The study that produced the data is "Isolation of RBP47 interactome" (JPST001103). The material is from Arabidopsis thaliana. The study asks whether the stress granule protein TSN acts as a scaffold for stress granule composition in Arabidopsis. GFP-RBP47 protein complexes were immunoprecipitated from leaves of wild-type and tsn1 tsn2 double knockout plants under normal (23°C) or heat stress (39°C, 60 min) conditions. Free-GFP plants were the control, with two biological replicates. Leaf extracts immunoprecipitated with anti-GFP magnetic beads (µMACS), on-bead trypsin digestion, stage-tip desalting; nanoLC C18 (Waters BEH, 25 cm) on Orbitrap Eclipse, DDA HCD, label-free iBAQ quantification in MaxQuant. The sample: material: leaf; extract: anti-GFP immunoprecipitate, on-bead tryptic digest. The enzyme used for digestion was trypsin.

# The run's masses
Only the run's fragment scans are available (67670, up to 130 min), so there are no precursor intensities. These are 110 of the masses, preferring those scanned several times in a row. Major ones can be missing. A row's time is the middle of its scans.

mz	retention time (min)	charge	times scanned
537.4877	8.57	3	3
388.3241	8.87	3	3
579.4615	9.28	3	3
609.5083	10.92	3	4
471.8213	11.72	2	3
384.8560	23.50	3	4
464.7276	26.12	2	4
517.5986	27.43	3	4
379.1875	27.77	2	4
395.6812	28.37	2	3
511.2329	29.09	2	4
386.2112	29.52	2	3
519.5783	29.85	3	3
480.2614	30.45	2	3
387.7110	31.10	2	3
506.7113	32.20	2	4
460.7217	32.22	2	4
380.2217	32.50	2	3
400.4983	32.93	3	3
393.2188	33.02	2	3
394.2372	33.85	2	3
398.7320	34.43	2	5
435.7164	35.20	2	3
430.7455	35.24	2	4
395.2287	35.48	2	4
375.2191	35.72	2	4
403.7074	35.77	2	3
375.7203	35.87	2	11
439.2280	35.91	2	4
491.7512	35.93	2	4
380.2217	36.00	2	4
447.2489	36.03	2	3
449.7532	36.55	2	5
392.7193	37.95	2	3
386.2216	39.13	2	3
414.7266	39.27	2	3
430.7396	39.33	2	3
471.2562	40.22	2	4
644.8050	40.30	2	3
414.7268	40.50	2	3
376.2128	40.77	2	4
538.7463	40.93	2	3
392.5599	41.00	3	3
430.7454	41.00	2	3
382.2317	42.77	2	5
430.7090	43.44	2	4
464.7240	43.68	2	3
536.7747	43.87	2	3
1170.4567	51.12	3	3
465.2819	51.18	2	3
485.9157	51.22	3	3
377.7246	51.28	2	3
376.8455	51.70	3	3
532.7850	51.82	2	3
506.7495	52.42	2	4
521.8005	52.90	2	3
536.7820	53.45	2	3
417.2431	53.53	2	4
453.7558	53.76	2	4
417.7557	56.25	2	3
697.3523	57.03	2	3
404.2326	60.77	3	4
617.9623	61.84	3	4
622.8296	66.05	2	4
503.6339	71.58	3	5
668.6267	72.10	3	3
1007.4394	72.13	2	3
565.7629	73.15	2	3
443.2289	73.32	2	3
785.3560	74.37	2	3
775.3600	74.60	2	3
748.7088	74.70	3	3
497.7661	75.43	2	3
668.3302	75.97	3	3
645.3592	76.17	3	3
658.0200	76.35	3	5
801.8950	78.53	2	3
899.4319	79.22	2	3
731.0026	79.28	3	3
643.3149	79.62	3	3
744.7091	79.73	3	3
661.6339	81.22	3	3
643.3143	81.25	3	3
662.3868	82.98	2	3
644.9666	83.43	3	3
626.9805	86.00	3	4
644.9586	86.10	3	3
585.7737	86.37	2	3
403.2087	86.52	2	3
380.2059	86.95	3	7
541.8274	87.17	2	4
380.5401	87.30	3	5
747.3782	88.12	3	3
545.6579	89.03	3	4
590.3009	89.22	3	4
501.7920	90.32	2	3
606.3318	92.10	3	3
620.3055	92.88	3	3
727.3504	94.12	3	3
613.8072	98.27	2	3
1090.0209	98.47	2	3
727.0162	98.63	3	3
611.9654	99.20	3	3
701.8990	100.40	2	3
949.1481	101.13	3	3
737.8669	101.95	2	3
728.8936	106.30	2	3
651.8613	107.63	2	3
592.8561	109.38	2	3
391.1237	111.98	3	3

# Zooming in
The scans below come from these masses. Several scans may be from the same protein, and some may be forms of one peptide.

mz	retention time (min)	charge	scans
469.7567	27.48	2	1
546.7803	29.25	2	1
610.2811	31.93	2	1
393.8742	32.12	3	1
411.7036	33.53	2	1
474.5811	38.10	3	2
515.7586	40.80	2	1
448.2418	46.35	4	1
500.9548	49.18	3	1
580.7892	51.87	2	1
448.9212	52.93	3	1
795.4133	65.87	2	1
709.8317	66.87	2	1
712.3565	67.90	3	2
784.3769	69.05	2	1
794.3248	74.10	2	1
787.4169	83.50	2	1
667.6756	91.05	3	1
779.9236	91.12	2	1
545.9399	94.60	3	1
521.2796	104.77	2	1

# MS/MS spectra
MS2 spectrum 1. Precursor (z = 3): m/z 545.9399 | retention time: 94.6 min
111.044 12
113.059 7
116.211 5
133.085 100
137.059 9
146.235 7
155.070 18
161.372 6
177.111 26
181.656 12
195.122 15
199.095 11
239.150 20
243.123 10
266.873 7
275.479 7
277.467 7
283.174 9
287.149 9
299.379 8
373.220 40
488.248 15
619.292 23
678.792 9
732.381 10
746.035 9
Fragment matches: y3 +PTR at 373.220 | y4 +D at 488.248 | y5 +M at 619.292 | y6 +L at 732.381
Proposed peptide: AIQEAYEVLMDPTR, good, 90%

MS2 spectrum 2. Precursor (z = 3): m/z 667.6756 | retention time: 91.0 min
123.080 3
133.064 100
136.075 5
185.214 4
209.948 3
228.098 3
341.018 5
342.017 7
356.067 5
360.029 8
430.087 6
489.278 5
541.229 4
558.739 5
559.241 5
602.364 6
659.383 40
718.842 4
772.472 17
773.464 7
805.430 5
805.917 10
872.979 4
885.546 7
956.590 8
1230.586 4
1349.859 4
Fragment matches: y4 at 489.278 | y5 +L at 602.364 | y6 +G at 659.383 | y7 +L at 772.472 | y8 +L at 885.546 | y9 +A at 956.590 | b10^2 at 558.739 | y14-H2O^2 at 805.430 | y14-NH3^2 at 805.917 | b3-H2O at 228.098 | imm Y at 136.075 | b10^2 M+1 at 559.241
Proposed peptide: SGTQQQDHYALLGLSNLR, good, 90%

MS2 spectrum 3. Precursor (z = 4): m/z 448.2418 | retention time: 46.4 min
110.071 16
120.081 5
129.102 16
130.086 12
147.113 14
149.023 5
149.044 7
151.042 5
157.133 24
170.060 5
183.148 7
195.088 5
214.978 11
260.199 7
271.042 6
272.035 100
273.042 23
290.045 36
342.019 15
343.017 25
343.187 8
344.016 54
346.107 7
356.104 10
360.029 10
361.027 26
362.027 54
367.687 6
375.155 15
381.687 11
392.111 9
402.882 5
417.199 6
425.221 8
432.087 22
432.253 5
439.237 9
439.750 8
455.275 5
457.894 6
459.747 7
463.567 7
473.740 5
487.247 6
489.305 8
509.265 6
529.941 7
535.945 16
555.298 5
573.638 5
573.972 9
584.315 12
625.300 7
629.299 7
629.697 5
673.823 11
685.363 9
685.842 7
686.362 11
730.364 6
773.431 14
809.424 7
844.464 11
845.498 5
Fragment matches: y1 +K at 147.113 | y2 +L at 260.199 | y5 +SAA at 489.305 | y7 +FH at 773.431 | y8 +A at 844.464 | y11^2 +AGH at 555.298 | y12^3 +P at 402.882 | y15^3 +NRE at 535.945 | y16^3 +L at 573.638 | b4 at 455.275 | b5 +E at 584.315 | b8 +PAG at 809.424 | b9^2 +H at 473.740 | b10^2 +A at 509.265 | b13^3 +FHS at 463.567 | b14^2 +A at 730.364 | b14^3 at 487.247 | y1-H2O at 129.102 | y1-NH3 at 130.086 | b13-H2O^2 at 685.842 | a2 at 157.133 | imm H at 110.071 | imm F at 120.081 | y16^3 M+1 at 573.972
Proposed peptide: ALNREPAGHAFHSAALK, firm, 99%

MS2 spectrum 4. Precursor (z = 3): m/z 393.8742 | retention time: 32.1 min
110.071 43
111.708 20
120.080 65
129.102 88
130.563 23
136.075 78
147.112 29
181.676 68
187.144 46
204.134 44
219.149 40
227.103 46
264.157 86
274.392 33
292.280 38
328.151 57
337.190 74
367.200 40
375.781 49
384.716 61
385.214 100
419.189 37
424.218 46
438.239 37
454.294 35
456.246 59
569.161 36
Fragment matches: y1 +K at 147.112 | y2 +G at 204.134 | y3 +Y at 367.200 | y4 +G at 424.218 | b4 at 456.246 | y1-H2O at 129.102 | b3-H2O at 337.190 | b4-H2O at 438.239 | internal PET at 328.151 | imm Y at 136.075
Proposed peptide: KPETPTTGYGK at M+1, firm, 99%

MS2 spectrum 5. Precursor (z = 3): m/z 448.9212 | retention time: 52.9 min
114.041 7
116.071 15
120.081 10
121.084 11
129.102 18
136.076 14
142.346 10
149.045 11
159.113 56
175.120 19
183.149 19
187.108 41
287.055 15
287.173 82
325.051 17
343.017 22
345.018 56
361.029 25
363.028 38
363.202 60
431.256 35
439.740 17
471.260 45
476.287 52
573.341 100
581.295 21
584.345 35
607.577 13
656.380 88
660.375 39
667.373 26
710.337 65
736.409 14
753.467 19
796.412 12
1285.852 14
Fragment matches: y1 +R at 175.120 | y3 +ST at 363.202 | y4 +L at 476.287 | y5 +P at 573.341 | y5^2 at 287.173 | y6 +S at 660.375 | b5 at 471.260 | b6 +I at 584.345
Proposed peptide: KPSASITSPLSTR, firm, 99%

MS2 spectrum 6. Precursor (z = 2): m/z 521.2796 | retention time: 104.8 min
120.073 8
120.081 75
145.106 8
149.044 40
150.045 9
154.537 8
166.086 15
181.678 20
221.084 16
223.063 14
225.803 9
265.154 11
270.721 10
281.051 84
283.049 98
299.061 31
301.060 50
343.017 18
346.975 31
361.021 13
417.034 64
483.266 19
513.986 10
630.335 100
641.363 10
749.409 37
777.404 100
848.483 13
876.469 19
Fragment matches: y1 +F at 166.086 | y2 +V at 265.154 | b5 at 483.266 | b6 +F at 630.335 | b7 +F at 777.404 | b8 +V at 876.469 | a7 at 749.409 | a8 at 848.483 | imm F at 120.081
Proposed peptide: RAPSAFFVF, good, 90%

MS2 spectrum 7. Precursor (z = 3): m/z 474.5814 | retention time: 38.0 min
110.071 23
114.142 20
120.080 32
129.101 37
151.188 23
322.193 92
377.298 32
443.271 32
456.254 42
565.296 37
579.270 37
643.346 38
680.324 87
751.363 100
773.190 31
Fragment matches: y5 at 565.296 | y6 +D at 680.324 | y7 +A at 751.363 | b2^2 +KK at 129.101
Proposed peptide: KKADEVADTMVSK, good, 90%

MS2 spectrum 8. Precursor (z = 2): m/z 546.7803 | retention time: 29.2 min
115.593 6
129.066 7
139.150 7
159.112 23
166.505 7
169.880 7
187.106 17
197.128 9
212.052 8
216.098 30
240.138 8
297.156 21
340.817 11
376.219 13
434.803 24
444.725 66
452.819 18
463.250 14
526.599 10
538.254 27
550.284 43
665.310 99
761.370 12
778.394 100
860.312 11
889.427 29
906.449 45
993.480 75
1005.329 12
Fragment matches: y3 +TQK at 376.219 | y4 +S at 463.250 | y5 +S at 550.284 | y6 +D at 665.310 | y7 +L at 778.394 | y8 +Q at 906.449 | y9 +S at 993.480 | b2 +VS at 187.106 | y7-NH3 at 761.370 | y8-NH3 at 889.427 | y8-H2O^2 at 444.725 | b3-H2O at 297.156 | a2 at 159.112 | internal SQ at 216.098
Proposed peptide: VSQLDSSTQK, firm, 99%

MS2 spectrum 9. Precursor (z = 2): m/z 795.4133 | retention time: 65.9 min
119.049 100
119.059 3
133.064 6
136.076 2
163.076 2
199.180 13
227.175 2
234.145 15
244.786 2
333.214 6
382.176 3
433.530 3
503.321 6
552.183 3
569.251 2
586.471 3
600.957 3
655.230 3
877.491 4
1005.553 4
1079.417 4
Fragment matches: y2 +SK at 234.145 | y3 +V at 333.214 | y5 +GL at 503.321 | y8 +NM(ox)I at 877.491 | y9 +Q at 1005.553 | b2 +LI at 227.175 | a2 at 199.180
Proposed peptide: LIDDQQNM(ox)IGLVSK, good, 90%

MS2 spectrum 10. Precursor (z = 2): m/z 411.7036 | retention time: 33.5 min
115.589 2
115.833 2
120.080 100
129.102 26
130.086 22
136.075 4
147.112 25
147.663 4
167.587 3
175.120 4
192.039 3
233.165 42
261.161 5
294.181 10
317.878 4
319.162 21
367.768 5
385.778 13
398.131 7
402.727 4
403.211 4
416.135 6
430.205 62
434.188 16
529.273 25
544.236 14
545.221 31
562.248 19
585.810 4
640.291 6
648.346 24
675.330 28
Fragment matches: y1 +K at 147.112 | y3 +GD at 319.162 | y4 +D at 434.188 | y5 +Q at 562.248 | y6 +L at 675.330 | b2 +FL at 261.161 | y1-H2O at 129.102 | y1-NH3 at 130.086 | y5-NH3 at 545.221 | b5-NH3 at 544.236 | a2 at 233.165 | imm F at 120.080
Proposed peptide: FLQDGDK, firm, 98%

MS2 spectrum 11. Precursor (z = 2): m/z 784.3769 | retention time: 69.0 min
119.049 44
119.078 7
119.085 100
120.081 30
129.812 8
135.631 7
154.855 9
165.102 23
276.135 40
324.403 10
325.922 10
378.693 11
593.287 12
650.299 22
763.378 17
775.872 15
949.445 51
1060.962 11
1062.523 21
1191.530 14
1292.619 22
Fragment matches: y5 at 593.287 | y6 +G at 650.299 | y7 +L at 763.378 | y9 +GE at 949.445 | y10 +I at 1062.523 | y12 +TE at 1292.619 | b2 +FQ at 276.135 | prec-NH3^2 at 775.872 | imm F at 120.081
Proposed peptide: FQTEIGELGTEESK, good, 90%

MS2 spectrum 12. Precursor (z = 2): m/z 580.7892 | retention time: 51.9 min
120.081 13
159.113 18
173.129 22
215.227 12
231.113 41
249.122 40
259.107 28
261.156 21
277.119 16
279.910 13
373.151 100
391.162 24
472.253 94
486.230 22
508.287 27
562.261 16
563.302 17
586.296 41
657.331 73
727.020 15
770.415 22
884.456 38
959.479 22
Fragment matches: y2 +NK at 261.156 | y4 +PN at 472.253 | y5 +N at 586.296 | y6 +A at 657.331 | y7 +L at 770.415 | y8 +N at 884.456 | b2 +EF at 277.119 | b3 +N at 391.162 | b2-H2O at 259.107 | b3-H2O at 373.151 | b4-H2O at 486.230 | a2 at 249.122 | imm F at 120.081
Proposed peptide: EFNLANPNNK, firm, 99%

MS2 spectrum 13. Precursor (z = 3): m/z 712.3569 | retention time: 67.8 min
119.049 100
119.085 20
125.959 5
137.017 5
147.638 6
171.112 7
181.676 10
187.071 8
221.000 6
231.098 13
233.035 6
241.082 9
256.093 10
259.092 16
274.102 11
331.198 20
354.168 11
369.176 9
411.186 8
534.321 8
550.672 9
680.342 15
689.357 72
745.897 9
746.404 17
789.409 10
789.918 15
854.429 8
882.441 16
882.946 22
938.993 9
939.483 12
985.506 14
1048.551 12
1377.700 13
Fragment matches: y3 +PSK at 331.198 | y10 at 1048.551 | y13 +PTM at 1377.700 | y13^2 at 689.357 | y14^2 +L at 745.897 | y15^2 +S at 789.409 | y17^2 +GE at 882.441 | y18^2 +L at 938.993 | b2 +EE at 259.092 | y13-H2O^2 at 680.342 | b2-H2O at 241.082 | b3-H2O at 354.168 | b4-H2O at 411.186 | a2 at 231.098 | internal LG at 171.112 | internal GE at 187.071 | internal GES-H2O at 256.093 | internal GES at 274.102 | y17^2 M+1 at 882.946
Proposed peptide: EELGESLPTMTTTTNAKPSK, good, 90%

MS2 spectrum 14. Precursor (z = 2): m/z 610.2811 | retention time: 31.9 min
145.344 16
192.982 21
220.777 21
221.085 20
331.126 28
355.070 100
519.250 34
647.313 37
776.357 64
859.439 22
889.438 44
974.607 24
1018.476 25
Fragment matches: y4 at 519.250 | y5 +Q at 647.313 | y6 +E at 776.357 | y7 +L at 889.438 | y8 +E at 1018.476 | b3 +SNE at 331.126
Proposed peptide: SNELEQSEQR, firm, 99%

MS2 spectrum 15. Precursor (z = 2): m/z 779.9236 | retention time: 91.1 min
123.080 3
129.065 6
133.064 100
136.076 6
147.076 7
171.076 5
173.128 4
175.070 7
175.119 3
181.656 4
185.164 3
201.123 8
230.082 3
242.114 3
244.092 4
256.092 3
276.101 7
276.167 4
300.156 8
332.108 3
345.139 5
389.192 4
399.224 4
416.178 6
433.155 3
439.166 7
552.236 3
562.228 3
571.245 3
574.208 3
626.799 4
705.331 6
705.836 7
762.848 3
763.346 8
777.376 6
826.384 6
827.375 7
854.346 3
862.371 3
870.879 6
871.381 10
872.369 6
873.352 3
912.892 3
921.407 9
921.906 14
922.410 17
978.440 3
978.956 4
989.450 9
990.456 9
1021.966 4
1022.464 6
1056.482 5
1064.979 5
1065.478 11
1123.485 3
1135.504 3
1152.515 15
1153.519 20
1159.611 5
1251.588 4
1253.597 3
Fragment matches: none
Proposed peptide: no reliable match

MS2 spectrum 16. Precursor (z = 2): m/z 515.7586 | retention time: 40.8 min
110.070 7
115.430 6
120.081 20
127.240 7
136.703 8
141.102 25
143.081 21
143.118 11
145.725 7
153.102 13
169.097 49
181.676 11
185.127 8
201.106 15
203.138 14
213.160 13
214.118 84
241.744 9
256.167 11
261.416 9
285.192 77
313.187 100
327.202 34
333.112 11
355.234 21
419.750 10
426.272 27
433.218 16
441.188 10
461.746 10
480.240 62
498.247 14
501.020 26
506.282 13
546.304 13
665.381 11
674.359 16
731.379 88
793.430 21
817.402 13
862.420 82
Fragment matches: y4 at 433.218 | y5 +L at 546.304 | y7 +GA at 674.359 | y8 +G at 731.379 | y9 +M at 862.420 | y10^2 +P at 480.240 | b2 +AP at 169.097 | a2 at 141.102
Proposed peptide: APMGGALGNSR, firm, 99%

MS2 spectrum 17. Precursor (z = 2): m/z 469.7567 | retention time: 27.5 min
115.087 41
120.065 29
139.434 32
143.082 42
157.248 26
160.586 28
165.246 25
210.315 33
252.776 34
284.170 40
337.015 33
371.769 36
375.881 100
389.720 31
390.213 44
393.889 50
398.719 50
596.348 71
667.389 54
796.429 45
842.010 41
Fragment matches: y2 +HK at 284.170 | y5 +AQL at 596.348 | y6 +A at 667.389 | y7 +E at 796.429 | y7^2 at 398.719 | b2 +AA at 143.082 | y7-H2O^2 at 389.720 | a2 at 115.087
Proposed peptide: AAEAAQLHK, firm, 99%

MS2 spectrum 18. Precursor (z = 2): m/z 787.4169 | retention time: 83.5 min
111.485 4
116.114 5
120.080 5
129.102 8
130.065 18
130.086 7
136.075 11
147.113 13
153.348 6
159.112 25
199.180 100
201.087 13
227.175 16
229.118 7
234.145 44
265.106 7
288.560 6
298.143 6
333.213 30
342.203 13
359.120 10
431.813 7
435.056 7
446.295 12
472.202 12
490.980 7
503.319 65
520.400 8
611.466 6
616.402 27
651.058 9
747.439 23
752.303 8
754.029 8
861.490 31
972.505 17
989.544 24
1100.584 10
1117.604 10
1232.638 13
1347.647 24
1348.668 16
Against scan 9, this peptide measures about 15.99 Da lighter. The peaks in common include that scan's b2, y2, y3 and y5. Shifted by that mass: that scan's y8 to 861.490, y9 to 989.544.
Fragment matches: y1 +K at 147.113 | y2 +S at 234.145 | y3 +V at 333.213 | y4 +L at 446.295 | y5 +G at 503.319 | y6 +I at 616.402 | y7 +M at 747.439 | y8 +N at 861.490 | y9 +Q at 989.544 | y10 +Q at 1117.604 | y11 +D at 1232.638 | y12 +D at 1347.647 | b2 +LI at 227.175 | b3 +D at 342.203 | y1-H2O at 129.102 | y1-NH3 at 130.086 | y10-NH3 at 1100.584 | a2 at 199.180 | internal ID at 229.118 | internal DDQ at 359.120 | internal IDDQ at 472.202
Proposed peptide: LIDDQQNMIGLVSK, firm, 99%

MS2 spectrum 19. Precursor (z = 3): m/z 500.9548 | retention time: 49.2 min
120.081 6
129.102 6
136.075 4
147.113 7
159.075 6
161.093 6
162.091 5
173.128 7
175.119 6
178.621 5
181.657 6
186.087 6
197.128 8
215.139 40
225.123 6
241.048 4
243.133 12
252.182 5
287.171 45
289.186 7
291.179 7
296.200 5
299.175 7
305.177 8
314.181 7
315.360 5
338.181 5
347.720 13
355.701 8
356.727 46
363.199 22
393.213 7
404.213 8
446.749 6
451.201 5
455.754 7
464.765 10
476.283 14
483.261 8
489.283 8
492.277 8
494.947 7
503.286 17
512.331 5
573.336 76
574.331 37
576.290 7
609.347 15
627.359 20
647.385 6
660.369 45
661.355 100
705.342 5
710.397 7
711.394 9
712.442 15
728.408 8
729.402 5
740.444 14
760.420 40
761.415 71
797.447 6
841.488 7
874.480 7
Relative to scan 5, this peptide measures about 156.10 Da heavier. Shared peaks include that scan's y1, y3, y4, y5, y5^2 and y6. Moved by the same mass: that scan's b5 to 627.359 (b6 here), b6 to 740.444 (b7 here).
Fragment matches: y1 +R at 175.119 | y3 +ST at 363.199 | y4 +L at 476.283 | y5 +P at 573.336 | y5^2 at 287.171 | y6 +S at 660.369 | y7 +T at 761.415 | b6 at 627.359 | b6^2 at 314.181 | b7 +I at 740.444 | b8 +T at 841.488 | b9^2 +S at 464.765 | b6-H2O at 609.347 | b6-H2O^2 at 305.177 | b9-H2O^2 at 455.754 | a7 at 712.442 | prec-H2O^3 at 494.947
Proposed peptide: RKPSASITSPLSTR, firm, 99%

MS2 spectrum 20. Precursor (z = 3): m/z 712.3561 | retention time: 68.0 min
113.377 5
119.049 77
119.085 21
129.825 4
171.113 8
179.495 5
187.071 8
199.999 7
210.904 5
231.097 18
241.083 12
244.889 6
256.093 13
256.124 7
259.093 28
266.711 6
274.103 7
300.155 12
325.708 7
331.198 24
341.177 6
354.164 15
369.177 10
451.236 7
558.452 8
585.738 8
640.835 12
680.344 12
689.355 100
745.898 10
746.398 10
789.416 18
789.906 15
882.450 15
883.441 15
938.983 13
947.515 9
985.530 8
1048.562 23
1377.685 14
The same precursor as scan 13 and at about the same time. The peaks in common include that scan's b2, y3, y10, y13^2, y14^2, y15^2, y17^2 and y18^2.
Fragment matches: y3 +PSK at 331.198 | y9 at 947.515 | y10 +T at 1048.562 | y12^2 +TM at 640.835 | y13^2 +P at 689.355 | y14^2 +L at 745.898 | y15^2 +S at 789.416 | y17^2 +GE at 882.450 | y18^2 +L at 938.983 | b2 +EE at 259.093 | y13-H2O^2 at 680.344 | b2-H2O at 241.083 | b3-H2O at 354.164 | a2 at 231.097 | internal LG at 171.113 | internal GE at 187.071 | internal GES-H2O at 256.093 | internal GES at 274.103 | internal ELG at 300.155 | y14^2 M+1 at 746.398
Proposed peptide: EELGESLPTMTTTTNAKPSK, good, 90%

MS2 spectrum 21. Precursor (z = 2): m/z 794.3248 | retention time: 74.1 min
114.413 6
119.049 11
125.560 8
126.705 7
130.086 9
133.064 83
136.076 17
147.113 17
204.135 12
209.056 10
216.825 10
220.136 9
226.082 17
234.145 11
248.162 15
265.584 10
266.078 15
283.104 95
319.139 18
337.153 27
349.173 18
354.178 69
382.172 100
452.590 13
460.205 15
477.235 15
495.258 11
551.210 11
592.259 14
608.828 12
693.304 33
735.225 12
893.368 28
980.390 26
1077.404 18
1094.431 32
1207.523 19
Fragment matches: none
Proposed peptide: unknown

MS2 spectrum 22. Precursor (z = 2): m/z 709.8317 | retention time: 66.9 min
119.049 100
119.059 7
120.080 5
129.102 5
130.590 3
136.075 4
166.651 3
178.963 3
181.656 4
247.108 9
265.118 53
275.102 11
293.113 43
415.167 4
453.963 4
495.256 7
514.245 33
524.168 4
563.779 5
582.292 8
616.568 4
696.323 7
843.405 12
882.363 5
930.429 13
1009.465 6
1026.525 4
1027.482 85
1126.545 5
Fragment matches: y4 at 495.256 | y5 +S at 582.292 | y7 +FN at 843.405 | y8 +S at 930.429 | y9 +P at 1027.482 | y9^2 at 514.245 | y10 +V at 1126.545 | y10^2 at 563.779 | b2 +EY at 293.113 | y1-H2O at 129.102 | y9-H2O at 1009.465 | b2-H2O at 275.102 | a2 at 265.118 | imm F at 120.080 | imm Y at 136.075
Proposed peptide: EYVPSFNSYANK, firm, 99%

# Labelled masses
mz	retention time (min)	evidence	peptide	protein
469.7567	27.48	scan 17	AAEAAQLHK	a variant or close relative of ATGLSA1
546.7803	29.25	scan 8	VSQLDSSTQK	ATGLSA1
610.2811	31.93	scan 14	SNELEQSEQR	Nucleoporin (F4JSP7)
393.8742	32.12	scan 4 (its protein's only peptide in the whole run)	KPETPTTGYGK at M+1	hypothetical protein (A0A7G2EVP2) (rests on one peptide)
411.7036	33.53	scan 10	FLQDGDK	IF3-4 (or a close relative)
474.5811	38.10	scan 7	KKADEVADTMVSK	MZA15.26
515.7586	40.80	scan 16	APMGGALGNSR	ASIL1
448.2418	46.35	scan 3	ALNREPAGHAFHSAALK	ATGLSA1
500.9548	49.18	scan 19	RKPSASITSPLSTR	ATGLSA1
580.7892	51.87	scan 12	EFNLANPNNK	HMGB4
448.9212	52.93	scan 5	KPSASITSPLSTR	ATGLSA1
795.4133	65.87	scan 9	LIDDQQNM(ox)IGLVSK	IF3-4
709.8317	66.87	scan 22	EYVPSFNSYANK	ATGLSA1
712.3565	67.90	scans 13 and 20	EELGESLPTMTTTTNAKPSK	ATGLSA1
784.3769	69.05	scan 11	FQTEIGELGTEESK	IF3-4
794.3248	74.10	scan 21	unknown	-
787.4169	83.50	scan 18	LIDDQQNMIGLVSK	IF3-4
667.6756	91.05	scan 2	SGTQQQDHYALLGLSNLR	ATGLSA1
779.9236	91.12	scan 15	unknown	-
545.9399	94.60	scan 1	AIQEAYEVLMDPTR	ATGLSA1
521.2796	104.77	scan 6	RAPSAFFVF	HMGB1

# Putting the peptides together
- Scans 1, 2, 3, 5, 8, 13, 17, 19, 20 and 22: 9 peptides of DnaJ and Myb-like DNA-binding domain-containing protein (ATGLSA1, F4J6A8) or of its close relatives.
- Scans 9, 10, 11 and 18: 3 peptides of Translation initiation factor IF3-4, chloroplastic (IF3-4, Q94B52). These scans cover residues 98-111, 189-195 and 220-233 of its 281 residues. 1 of the peptides could also come from a close relative.